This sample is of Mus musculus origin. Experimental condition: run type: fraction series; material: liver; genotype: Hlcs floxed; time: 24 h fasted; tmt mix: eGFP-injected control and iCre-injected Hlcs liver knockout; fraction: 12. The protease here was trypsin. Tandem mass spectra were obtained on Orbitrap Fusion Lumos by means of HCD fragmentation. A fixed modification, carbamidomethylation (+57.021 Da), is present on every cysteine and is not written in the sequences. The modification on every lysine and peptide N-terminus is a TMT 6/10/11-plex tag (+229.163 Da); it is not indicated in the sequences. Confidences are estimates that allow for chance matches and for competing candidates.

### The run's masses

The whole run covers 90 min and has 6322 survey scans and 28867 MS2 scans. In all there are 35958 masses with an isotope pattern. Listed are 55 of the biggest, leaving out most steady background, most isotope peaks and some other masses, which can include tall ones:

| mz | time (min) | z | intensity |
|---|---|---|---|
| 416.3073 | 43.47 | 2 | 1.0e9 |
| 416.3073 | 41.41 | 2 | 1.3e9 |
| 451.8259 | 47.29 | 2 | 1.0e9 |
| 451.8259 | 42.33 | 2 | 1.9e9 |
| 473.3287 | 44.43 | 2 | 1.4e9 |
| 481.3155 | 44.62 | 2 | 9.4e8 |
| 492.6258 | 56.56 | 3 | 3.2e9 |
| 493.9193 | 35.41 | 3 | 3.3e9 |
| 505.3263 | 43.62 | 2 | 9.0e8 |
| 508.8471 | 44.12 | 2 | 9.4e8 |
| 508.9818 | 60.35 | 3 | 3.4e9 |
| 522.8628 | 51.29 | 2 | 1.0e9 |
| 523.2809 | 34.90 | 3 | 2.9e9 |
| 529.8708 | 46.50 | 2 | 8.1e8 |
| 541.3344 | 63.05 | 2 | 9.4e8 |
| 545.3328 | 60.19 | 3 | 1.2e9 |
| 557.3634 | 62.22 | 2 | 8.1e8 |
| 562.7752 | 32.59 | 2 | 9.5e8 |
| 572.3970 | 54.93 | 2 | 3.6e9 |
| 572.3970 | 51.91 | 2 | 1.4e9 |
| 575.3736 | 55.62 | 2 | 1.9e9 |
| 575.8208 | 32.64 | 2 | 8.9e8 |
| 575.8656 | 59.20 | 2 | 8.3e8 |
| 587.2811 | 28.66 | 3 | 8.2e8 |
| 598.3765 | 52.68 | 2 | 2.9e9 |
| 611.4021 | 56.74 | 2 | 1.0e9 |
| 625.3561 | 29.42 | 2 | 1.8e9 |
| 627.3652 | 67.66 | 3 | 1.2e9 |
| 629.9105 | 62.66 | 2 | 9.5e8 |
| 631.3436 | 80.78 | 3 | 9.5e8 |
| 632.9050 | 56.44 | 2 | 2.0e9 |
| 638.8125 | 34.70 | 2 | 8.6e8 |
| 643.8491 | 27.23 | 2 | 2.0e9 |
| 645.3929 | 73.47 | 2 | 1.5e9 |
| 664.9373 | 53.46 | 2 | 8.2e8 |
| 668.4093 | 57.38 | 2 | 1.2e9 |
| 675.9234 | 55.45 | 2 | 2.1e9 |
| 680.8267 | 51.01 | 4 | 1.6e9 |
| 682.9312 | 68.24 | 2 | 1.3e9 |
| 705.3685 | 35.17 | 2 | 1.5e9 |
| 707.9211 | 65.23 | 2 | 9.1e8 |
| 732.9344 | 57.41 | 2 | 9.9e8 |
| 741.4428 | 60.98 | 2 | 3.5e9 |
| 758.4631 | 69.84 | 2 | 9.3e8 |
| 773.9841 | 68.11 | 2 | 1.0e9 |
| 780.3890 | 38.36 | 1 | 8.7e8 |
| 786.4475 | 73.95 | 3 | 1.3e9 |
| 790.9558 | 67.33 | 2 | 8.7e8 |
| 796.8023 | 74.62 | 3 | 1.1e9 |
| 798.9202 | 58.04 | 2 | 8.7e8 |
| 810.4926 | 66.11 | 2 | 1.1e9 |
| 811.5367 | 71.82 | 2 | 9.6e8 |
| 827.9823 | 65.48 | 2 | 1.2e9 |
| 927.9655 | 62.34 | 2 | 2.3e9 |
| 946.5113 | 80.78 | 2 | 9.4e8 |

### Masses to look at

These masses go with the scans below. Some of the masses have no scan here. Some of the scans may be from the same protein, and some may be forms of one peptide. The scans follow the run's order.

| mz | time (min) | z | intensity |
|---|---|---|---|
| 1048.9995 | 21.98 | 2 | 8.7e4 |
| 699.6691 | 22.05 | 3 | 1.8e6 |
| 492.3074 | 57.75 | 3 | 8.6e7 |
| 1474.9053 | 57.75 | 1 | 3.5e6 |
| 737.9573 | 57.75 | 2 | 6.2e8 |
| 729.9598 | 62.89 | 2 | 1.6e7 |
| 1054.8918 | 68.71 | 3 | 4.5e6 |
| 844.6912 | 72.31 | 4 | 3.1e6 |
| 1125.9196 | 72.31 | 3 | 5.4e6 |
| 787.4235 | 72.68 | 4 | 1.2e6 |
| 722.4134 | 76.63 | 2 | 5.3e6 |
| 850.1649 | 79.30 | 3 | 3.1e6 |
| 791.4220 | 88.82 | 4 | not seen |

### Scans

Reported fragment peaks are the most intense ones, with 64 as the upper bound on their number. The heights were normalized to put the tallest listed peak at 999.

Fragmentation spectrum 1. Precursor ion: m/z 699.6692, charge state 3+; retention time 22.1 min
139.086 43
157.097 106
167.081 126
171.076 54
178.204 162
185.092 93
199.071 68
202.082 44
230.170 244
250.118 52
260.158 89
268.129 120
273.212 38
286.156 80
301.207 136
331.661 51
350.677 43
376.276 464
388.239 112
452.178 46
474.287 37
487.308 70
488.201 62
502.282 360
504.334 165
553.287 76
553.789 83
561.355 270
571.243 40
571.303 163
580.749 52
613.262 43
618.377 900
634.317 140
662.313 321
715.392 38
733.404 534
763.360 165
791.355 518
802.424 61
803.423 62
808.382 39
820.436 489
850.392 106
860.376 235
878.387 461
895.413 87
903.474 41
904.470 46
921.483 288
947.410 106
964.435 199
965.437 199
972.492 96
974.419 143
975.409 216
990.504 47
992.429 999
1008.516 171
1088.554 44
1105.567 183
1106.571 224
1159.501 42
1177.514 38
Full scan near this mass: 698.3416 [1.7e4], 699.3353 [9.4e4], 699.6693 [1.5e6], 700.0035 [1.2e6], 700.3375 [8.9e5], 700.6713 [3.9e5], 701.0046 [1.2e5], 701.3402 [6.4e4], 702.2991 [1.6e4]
Putative peptide: ASNCESNPSTSN[Deamidated]GGQK
Chance of being right: 0.99
From: Mitochondrial protein C2orf69 homolog (Q9D9H8)
Labelled peaks: 157.097 = int PS-CO, 167.081 = int PS-H2O, 185.092 = int PS, 202.082 = int SN, 230.170 = tag ion, 273.212 = a1, 301.207 = b1, 376.276 = y1, 388.239 = b2, 474.287 = a3, 487.308 = y2-NH3, 488.201 = int PSTSN[Deamidated], 502.282 = b3, 504.334 = y2, 553.287 = y9 2+, 553.789 = y9 2+ M+1, 561.355 = y3, 618.377 = y4, 634.317 = a4, 662.313 = b4, 733.404 = y5, 763.360 = a5, 791.355 = b5, 802.424 = y6-H2O, 803.423 = y6-H2O M+1, 820.436 = y6, 850.392 = a6, 860.376 = b6-H2O, 878.387 = b6, 903.474 = y7-H2O, 904.470 = y7-H2O M+1, 921.483 = y7, 964.435 = a7, 965.437 = a7 M+1, 974.419 = b7-H2O, 975.409 = b7-NH3, 990.504 = y8-H2O, 992.429 = b7, 1008.516 = y8, 1105.567 = y9, 1106.571 = y9 M+1

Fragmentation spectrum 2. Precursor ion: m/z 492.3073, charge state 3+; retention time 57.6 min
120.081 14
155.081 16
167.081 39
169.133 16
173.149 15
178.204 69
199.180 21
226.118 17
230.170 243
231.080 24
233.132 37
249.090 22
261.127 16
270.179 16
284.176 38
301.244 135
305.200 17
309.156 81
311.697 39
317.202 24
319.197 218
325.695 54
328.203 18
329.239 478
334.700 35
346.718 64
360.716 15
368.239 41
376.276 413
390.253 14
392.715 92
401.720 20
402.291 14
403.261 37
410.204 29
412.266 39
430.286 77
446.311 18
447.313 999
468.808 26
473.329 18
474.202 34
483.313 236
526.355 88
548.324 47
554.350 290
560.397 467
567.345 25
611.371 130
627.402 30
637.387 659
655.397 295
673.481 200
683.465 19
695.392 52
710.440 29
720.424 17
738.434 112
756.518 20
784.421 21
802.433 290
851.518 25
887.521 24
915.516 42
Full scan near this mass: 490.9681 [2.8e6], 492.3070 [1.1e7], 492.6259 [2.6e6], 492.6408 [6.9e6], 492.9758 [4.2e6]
Putative peptide: VPGATM[Oxidation]LLAK
Chance of being right: 0.99
From: Methylmalonate-semialdehyde/malonate-semialdehyde dehydrogenase [acylating], mitochondrial (Aldh6a1, Q9EQ20)
Labelled peaks: 155.081 = int PG, 226.118 = int PGA, 230.170 = tag ion, 231.080 = int TM[Oxidation]-H2O, 233.132 = int M[Oxidation]L-CO, 249.090 = int TM[Oxidation], 261.127 = int M[Oxidation]L, 301.244 = a1, 329.239 = b1, 376.276 = y1, 430.286 = y2-NH3, 447.313 = y2, 474.202 = int PGATM[Oxidation], 483.313 = b3, 526.355 = a4, 554.350 = b4, 560.397 = y3, 627.402 = a5, 637.387 = b5-H2O, 655.397 = b5, 673.481 = y4, 738.434 = b6-CH4SO, 756.518 = y5-CH4SO, 784.421 = b6-H2O, 802.433 = b6, 851.518 = b7-CH4SO, 887.521 = a7, 915.516 = b7

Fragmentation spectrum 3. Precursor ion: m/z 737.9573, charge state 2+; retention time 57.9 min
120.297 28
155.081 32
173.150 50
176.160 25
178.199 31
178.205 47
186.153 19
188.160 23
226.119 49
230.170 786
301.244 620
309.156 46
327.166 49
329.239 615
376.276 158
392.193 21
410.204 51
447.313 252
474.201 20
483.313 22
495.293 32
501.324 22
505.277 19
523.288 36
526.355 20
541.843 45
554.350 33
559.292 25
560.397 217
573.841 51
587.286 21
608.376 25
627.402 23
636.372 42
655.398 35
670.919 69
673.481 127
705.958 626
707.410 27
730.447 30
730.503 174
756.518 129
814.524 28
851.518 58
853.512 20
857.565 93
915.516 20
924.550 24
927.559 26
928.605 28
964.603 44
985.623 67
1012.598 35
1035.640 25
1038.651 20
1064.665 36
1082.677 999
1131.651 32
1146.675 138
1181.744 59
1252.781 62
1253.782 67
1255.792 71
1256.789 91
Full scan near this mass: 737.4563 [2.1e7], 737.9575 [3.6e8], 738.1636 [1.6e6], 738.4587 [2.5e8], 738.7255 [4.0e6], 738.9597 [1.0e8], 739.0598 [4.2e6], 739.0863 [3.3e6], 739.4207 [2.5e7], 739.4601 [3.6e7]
The same neutral mass as scan 2, at another charge and at about the same time. Recurring here: scan 2's b3, b4, b5, b7, y1, y2, y3 and y4.
Putative peptide: VPGATM[Oxidation]LLAK
Chance of being right: 0.99
From: Methylmalonate-semialdehyde/malonate-semialdehyde dehydrogenase [acylating], mitochondrial (Aldh6a1, Q9EQ20)
Labelled peaks: 226.119 = int PGA, 230.170 = tag ion, 301.244 = a1, 327.166 = int PGAT, 329.239 = b1, 376.276 = y1, 447.313 = y2, 474.201 = int PGATM[Oxidation], 483.313 = b3, 526.355 = a4, 541.843 = y9-CH4SO 2+, 554.350 = b4, 560.397 = y3, 573.841 = y9 2+, 587.286 = int PGATM[Oxidation]L, 627.402 = a5, 655.398 = b5, 673.481 = y4, 705.958 = p-CH4SO 2+, 756.518 = y5-CH4SO, 851.518 = b7-CH4SO, 857.565 = y6-CH4SO, 915.516 = b7, 928.605 = y7-CH4SO, 964.603 = b8-CH4SO, 985.623 = y8-CH4SO, 1035.640 = b9-CH4SO, 1082.677 = y9-CH4SO, 1146.675 = y9

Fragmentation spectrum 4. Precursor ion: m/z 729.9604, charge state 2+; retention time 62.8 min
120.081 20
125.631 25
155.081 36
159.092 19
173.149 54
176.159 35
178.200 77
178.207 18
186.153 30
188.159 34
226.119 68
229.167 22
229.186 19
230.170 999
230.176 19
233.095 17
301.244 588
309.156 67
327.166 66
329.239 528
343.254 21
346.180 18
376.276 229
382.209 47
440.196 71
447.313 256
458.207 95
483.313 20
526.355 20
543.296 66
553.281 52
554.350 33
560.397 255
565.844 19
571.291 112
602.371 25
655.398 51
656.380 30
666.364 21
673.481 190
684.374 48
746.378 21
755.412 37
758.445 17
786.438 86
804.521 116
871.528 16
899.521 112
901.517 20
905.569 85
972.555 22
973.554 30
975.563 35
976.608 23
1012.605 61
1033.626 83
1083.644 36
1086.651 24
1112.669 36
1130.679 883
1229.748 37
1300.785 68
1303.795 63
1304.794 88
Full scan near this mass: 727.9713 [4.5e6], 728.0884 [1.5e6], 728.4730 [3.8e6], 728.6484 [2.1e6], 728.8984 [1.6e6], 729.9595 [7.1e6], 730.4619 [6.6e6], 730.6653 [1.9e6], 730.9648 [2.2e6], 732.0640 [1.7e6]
Against scan 3, the neutral mass is about 15.99 Da lighter. Recurring here: scan 3's b1, b3, b4, b5, y1, y2, y3 and y4. Shifted by that mass, divided by the ion's charge: that scan's b7 to 899.521, y9 to 1130.679, y9 2+ to 565.844.
Putative peptide: VPGATMLLAK
Chance of being right: 0.99
From: Methylmalonate-semialdehyde/malonate-semialdehyde dehydrogenase [acylating], mitochondrial (Aldh6a1, Q9EQ20)
Labelled peaks: 155.081 = int PG, 226.119 = int PGA, 230.170 = tag ion, 233.095 = int TM, 301.244 = a1, 327.166 = int PGAT, 329.239 = b1, 346.180 = int TML, 376.276 = y1, 447.313 = y2, 458.207 = int PGATM, 483.313 = b3, 526.355 = a4, 554.350 = b4, 560.397 = y3, 565.844 = y9 2+, 571.291 = int PGATML, 655.398 = b5, 673.481 = y4, 758.445 = a6, 786.438 = b6, 804.521 = y5, 871.528 = a7, 899.521 = b7, 905.569 = y6, 976.608 = y7, 1012.605 = b8, 1033.626 = y8, 1083.644 = b9, 1112.669 = y9-H2O, 1130.679 = y9

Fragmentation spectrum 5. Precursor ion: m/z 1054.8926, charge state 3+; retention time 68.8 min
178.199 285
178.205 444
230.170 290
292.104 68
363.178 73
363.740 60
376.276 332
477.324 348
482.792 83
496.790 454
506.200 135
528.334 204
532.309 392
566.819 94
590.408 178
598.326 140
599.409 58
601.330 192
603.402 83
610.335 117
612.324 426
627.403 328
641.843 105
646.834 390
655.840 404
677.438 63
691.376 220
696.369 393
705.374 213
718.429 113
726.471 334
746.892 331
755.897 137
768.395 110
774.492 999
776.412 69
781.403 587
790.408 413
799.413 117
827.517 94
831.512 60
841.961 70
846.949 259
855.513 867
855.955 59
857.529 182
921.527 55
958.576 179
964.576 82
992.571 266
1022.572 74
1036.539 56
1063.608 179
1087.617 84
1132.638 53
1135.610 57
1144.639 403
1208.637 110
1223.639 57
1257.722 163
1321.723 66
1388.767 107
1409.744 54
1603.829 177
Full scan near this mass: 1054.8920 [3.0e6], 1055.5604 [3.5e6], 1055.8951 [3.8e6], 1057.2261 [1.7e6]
Putative peptide: GLQVVEHACSVTSLMLGETM[Oxidation]PSITK
Chance of being right: 0.99
From: Methylmalonate-semialdehyde/malonate-semialdehyde dehydrogenase [acylating], mitochondrial (Aldh6a1, Q9EQ20)
Labelled peaks: 230.170 = tag ion, 376.276 = y1, 477.324 = y2, 496.790 = b7 2+, 528.334 = b3, 532.309 = b8 2+, 590.408 = y3, 599.409 = a4, 612.324 = b9 2+, 627.403 = b4, 646.834 = b10-H2O 2+, 655.840 = b10 2+, 677.438 = y4, 696.369 = b11-H2O 2+, 705.374 = b11 2+, 726.471 = b5, 746.892 = b12-H2O 2+, 755.897 = b12 2+, 774.492 = y5, 790.408 = b13-H2O 2+, 799.413 = b13 2+, 827.517 = a6, 846.949 = b14-H2O 2+, 855.513 = b6, 855.955 = b14 2+, 857.529 = y6-CH4SO, 921.527 = y6, 958.576 = y7-CH4SO, 964.576 = a7, 992.571 = b7, 1022.572 = y7, 1063.608 = b8, 1087.617 = y8-CH4SO, 1144.639 = y9-CH4SO, 1208.637 = y9, 1223.639 = b9, 1257.722 = y10-CH4SO, 1321.723 = y10, 1388.767 = y11-CH4SO, 1409.744 = b11

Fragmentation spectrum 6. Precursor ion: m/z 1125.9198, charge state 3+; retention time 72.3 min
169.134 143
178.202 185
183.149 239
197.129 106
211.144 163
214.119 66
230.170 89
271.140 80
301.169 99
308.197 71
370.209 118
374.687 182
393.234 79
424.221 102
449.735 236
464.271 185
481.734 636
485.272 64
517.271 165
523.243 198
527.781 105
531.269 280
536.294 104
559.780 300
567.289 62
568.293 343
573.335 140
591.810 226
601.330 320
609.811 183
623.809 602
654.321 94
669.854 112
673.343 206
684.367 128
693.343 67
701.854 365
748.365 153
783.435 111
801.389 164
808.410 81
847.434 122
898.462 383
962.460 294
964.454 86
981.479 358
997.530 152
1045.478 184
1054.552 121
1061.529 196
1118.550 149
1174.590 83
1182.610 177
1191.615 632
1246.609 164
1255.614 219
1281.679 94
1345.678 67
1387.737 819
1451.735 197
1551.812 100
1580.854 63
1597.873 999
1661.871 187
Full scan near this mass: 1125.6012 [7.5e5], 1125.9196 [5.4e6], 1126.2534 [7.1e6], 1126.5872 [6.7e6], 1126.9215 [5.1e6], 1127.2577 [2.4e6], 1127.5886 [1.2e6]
Putative peptide: YAHM[Oxidation]VDVGQVGVNVPIPVPLPM[Oxidation]FSFTGSR
Chance of being right: 0.99
From: Methylmalonate-semialdehyde/malonate-semialdehyde dehydrogenase [acylating], mitochondrial (Aldh6a1, Q9EQ20)
Labelled peaks: 169.134 = int VP-CO, 183.149 = int PI-CO, 197.129 = int VP, 211.144 = int PI, 214.119 = int VN, 230.170 = tag ion, 271.140 = int GVN, 301.169 = b3 2+, 308.197 = int PIP, 370.209 = int VGVN, 374.687 = b4 2+, 393.234 = b1, 424.221 = b5 2+, 464.271 = b2, 481.734 = b6 2+, 523.243 = y9 2+, 531.269 = b7 2+, 559.780 = b8 2+, 567.289 = y5, 573.335 = a3, 601.330 = b3, 623.809 = b9 2+, 654.321 = y6, 673.343 = b10 2+, 684.367 = b4-CH4SO, 693.343 = b11-NH3 2+, 701.854 = b11 2+, 748.365 = b4, 783.435 = b5-CH4SO, 801.389 = y7, 808.410 = b13 2+, 847.434 = b5, 898.462 = b6-CH4SO, 962.460 = b6, 981.479 = y9-CH4SO, 997.530 = b7-CH4SO, 1045.478 = y9, 1054.552 = b8-CH4SO, 1061.529 = b7, 1118.550 = b8, 1182.610 = b9-CH4SO, 1191.615 = y11-CH4SO, 1246.609 = b9, 1255.614 = y11, 1281.679 = b10-CH4SO, 1345.678 = b10, 1387.737 = y13-CH4SO, 1451.735 = y13, 1551.812 = b13-CH4SO, 1597.873 = y15-CH4SO, 1661.871 = y15

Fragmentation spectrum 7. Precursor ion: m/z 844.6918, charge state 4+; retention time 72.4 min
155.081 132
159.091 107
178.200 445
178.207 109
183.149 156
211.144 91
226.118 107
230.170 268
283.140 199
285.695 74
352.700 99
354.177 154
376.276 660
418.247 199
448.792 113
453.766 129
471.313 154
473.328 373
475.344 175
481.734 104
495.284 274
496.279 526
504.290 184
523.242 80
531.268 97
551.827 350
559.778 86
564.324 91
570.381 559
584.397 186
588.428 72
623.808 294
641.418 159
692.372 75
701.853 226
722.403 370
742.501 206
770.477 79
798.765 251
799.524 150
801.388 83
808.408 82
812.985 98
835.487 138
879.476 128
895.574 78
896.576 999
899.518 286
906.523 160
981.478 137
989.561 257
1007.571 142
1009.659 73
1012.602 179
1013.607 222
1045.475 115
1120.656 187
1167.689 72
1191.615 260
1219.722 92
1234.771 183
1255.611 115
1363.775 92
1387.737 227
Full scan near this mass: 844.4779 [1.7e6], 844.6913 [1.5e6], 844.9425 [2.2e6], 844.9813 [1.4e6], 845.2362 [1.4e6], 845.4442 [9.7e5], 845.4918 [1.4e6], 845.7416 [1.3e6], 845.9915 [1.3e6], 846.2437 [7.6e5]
The same neutral mass as scan 6, at another charge and at about the same time. Recurring here: that scan's b8 2+, b9 2+, b11 2+, b13 2+, y7, y9, y9 2+ and y11.
Putative peptide: YAHM[Oxidation]VDVGQVGVNVPIPVPLPM[Oxidation]FSFTGSR
Chance of being right: 0.90
From: Methylmalonate-semialdehyde/malonate-semialdehyde dehydrogenase [acylating], mitochondrial (Aldh6a1, Q9EQ20)
Labelled peaks: 230.170 = tag ion, 481.734 = b6 2+, 523.242 = y9 2+, 531.268 = b7 2+, 559.778 = b8 2+, 623.808 = b9 2+, 701.853 = b11 2+, 801.388 = y7, 808.408 = b13 2+, 981.478 = y9-CH4SO, 1045.475 = y9, 1191.615 = y11-CH4SO, 1255.611 = y11, 1387.737 = y13-CH4SO

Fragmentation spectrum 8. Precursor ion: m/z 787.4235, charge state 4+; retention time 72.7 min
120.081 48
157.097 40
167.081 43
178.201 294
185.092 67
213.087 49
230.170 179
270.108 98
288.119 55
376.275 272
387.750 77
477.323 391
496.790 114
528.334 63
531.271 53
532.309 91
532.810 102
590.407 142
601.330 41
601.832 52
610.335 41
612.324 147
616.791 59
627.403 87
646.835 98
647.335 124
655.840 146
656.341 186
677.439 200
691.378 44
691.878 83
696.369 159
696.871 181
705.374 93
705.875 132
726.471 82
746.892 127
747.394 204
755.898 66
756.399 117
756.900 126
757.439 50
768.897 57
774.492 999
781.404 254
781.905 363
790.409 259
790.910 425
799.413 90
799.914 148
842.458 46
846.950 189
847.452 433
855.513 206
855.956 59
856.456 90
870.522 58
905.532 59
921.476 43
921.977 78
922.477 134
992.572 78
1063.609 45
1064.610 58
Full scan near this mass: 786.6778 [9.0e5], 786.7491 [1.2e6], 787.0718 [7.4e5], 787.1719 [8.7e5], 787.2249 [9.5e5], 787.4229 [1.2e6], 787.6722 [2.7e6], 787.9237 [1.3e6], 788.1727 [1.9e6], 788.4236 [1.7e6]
Relative to scan 5, this peptide measures about 15.99 Da lighter. Recurring here: scan 5's b12 2+, b13 2+, b14 2+, y1, y2, y3, y4 and y5. Moved by the same mass: that scan's y6 to 905.532.
Putative peptide: GLQVVEHACSVTSLMLGETMPSITK
Chance of being right: 0.99
From: Methylmalonate-semialdehyde/malonate-semialdehyde dehydrogenase [acylating], mitochondrial (Aldh6a1, Q9EQ20)
Labelled peaks: 157.097 = int PS-CO, 167.081 = int PS-H2O, 185.092 = int PS, 230.170 = tag ion, 270.108 = int GET-H2O, 288.119 = int GET, 376.275 = y1, 387.750 = y5 2+, 477.323 = y2, 496.790 = b7 2+, 528.334 = b3, 532.309 = b8 2+, 532.810 = b8 2+ M+1, 590.407 = y3, 612.324 = b9 2+, 627.403 = b4, 646.835 = b10-H2O 2+, 647.335 = b10-H2O 2+ M+1, 655.840 = b10 2+, 656.341 = b10 2+ M+1, 677.439 = y4, 696.369 = b11-H2O 2+, 696.871 = b11-H2O 2+ M+1, 705.374 = b11 2+, 705.875 = b11 2+ M+1, 726.471 = b5, 746.892 = b12-H2O 2+, 747.394 = b12-H2O 2+ M+1, 755.898 = b12 2+, 756.399 = b12 2+ M+1, 756.900 = b12 2+ M+2, 774.492 = y5, 790.409 = b13-H2O 2+, 790.910 = b13-H2O 2+ M+1, 799.413 = b13 2+, 799.914 = b13 2+ M+1, 846.950 = b14-H2O 2+, 855.513 = b6, 855.956 = b14 2+, 856.456 = b14 2+ M+1, 905.532 = y6, 921.476 = b15 2+, 921.977 = b15 2+ M+1, 922.477 = b15 2+ M+2, 992.572 = b7, 1063.609 = b8, 1064.610 = b8 M+1

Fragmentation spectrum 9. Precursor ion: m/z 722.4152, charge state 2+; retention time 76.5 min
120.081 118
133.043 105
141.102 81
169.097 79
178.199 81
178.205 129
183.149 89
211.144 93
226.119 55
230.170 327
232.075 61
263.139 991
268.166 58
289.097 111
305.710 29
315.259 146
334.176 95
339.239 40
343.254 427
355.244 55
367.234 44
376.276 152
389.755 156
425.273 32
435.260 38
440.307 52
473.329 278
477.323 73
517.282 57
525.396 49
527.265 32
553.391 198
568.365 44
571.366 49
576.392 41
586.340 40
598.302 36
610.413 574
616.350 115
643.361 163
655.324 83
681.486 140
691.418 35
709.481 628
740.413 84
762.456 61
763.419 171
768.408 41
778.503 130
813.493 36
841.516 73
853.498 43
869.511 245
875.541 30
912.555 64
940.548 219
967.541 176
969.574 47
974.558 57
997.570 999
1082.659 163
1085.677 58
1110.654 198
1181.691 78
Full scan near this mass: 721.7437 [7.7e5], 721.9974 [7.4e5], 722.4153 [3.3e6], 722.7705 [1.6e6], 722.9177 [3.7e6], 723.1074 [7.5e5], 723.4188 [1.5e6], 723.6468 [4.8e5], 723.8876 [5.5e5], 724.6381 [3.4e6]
Putative peptide: LPLGVCAGIAPF
Chance of being right: 0.99
From: Methylmalonate-semialdehyde/malonate-semialdehyde dehydrogenase [acylating], mitochondrial (Aldh6a1, Q9EQ20)
Labelled peaks: 120.081 = Imm-F, 133.043 = Imm-C(cam), 141.102 = int AP-CO, 169.097 = int AP, 183.149 = int PL-CO, 211.144 = int PL, 230.170 = tag ion, 232.075 = int CA, 263.139 = y2, 268.166 = int PLG, 289.097 = int CAG, 315.259 = a1, 334.176 = y3, 343.254 = b1, 367.234 = int PLGV, 440.307 = b2, 525.396 = a3, 527.265 = int PLGVC, 553.391 = b3, 598.302 = int PLGVCA, 610.413 = b4, 681.486 = a5, 709.481 = b5, 841.516 = a6, 869.511 = b6, 912.555 = a7, 940.548 = b7, 969.574 = a8, 997.570 = b8, 1082.659 = a9, 1110.654 = b9, 1181.691 = b10

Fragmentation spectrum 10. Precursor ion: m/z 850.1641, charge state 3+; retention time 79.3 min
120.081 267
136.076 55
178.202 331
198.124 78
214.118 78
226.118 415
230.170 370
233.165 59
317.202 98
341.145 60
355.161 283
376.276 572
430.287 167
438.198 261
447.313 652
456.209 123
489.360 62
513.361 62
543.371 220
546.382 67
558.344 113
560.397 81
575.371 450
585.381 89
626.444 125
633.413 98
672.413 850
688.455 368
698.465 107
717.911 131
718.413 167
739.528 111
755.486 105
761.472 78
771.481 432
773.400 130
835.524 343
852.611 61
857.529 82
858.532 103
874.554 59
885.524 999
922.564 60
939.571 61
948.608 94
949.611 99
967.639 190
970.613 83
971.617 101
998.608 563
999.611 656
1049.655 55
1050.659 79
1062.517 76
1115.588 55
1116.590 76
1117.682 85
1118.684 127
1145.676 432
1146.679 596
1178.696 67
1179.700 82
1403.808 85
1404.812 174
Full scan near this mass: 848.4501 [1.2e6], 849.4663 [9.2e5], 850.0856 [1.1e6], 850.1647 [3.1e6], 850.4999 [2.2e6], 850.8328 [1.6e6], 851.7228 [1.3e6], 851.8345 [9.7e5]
Putative peptide: SLLEVNLFPQETLFLQAK
Chance of being right: 0.99
From: FAS-associated factor 1 (Faf1, P54731)
Labelled peaks: 120.081 = Imm-F, 198.124 = int PQ-CO, 214.118 = int VN, 226.118 = int PQ, 230.170 = tag ion, 317.202 = b1, 355.161 = int PQE, 376.276 = y1, 430.287 = b2, 447.313 = y2, 456.209 = int PQET, 543.371 = b3, 558.344 = y3-NH3, 575.371 = y3, 672.413 = b4, 688.455 = y4, 771.481 = b5, 835.524 = y5, 857.529 = a6, 885.524 = b6, 948.608 = y6, 949.611 = y6 M+1, 970.613 = a7, 971.617 = a7 M+1, 998.608 = b7, 999.611 = b7 M+1, 1049.655 = y7, 1117.682 = a8, 1145.676 = b8, 1146.679 = b8 M+1, 1178.696 = y8, 1179.700 = y8 M+1, 1403.808 = y10

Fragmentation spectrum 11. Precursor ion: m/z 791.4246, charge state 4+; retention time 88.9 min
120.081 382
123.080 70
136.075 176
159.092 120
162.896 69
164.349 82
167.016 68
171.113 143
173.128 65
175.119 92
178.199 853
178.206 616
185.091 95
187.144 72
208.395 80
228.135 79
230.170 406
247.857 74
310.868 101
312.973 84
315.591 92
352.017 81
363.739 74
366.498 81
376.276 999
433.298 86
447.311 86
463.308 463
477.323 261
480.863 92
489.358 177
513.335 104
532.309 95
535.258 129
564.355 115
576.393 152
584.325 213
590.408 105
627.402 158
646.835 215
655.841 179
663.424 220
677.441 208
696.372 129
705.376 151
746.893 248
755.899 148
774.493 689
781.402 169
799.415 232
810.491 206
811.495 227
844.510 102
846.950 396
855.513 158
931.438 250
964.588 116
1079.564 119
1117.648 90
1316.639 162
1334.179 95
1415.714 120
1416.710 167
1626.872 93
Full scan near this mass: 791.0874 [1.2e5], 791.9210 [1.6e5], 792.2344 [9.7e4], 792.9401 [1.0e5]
Same neutral mass as scan 5, at another charge, but 20 min later. Recurring here: that scan's b11 2+, b12 2+, b13 2+, y1, y2, y3, y4 and y5.
Putative peptide: GLQVVEHACSVTSLMLGETM[Oxidation]PSITK
Chance of being right: 0.55
Alternative assignments: GLQVVEHACSVTSLM[Oxidation]LGETMPSITK [0.45]
From: Methylmalonate-semialdehyde/malonate-semialdehyde dehydrogenase [acylating], mitochondrial (Aldh6a1, Q9EQ20)
Labelled peaks, assuming the first: 230.170 = tag ion, 376.276 = y1, 477.323 = y2, 532.309 = b8 2+, 590.408 = y3, 627.402 = b4, 646.835 = b10-H2O 2+, 655.841 = b10 2+, 677.441 = y4, 696.372 = b11-H2O 2+, 705.376 = b11 2+, 746.893 = b12-H2O 2+, 755.899 = b12 2+, 774.493 = y5, 799.415 = b13 2+, 846.950 = b14-H2O 2+, 855.513 = b6

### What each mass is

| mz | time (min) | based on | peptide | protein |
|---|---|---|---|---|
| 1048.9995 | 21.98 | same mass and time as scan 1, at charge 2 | ASNCESNPSTSN[Deamidated]GGQK | Mitochondrial protein C2orf69 homolog (Q9D9H8) |
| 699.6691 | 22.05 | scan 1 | ASNCESNPSTSN[Deamidated]GGQK | Mitochondrial protein C2orf69 homolog (Q9D9H8) |
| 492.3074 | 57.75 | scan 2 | VPGATM[Oxidation]LLAK | Aldh6a1 |
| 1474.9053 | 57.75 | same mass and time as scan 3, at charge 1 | VPGATM[Oxidation]LLAK | Aldh6a1 |
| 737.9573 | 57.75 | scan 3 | VPGATM[Oxidation]LLAK | Aldh6a1 |
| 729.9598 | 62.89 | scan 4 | VPGATMLLAK | Aldh6a1 |
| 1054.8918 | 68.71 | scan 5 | GLQVVEHACSVTSLMLGETM[Oxidation]PSITK | Aldh6a1 |
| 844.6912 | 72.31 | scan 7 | YAHM[Oxidation]VDVGQVGVNVPIPVPLPM[Oxidation]FSFTGSR | Aldh6a1 |
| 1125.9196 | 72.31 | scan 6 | YAHM[Oxidation]VDVGQVGVNVPIPVPLPM[Oxidation]FSFTGSR | Aldh6a1 |
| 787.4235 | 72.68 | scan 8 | GLQVVEHACSVTSLMLGETMPSITK | Aldh6a1 |
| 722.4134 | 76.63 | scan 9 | LPLGVCAGIAPF | Aldh6a1 |
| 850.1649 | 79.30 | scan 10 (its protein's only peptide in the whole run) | SLLEVNLFPQETLFLQAK | Faf1 (rests on one peptide) |
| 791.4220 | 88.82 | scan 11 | GLQVVEHACSVTSLMLGETM[Oxidation]PSITK (site uncertain) | Aldh6a1 |

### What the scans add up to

- Scans 2, 3, 4, 5, 6, 7, 8, 9 and 11: 4 peptides of Methylmalonate-semialdehyde/malonate-semialdehyde dehydrogenase [acylating], mitochondrial (Aldh6a1, Q9EQ20). These scans cover residues 141-165, 174-185, 214-223 and 460-488 of its 535 residues.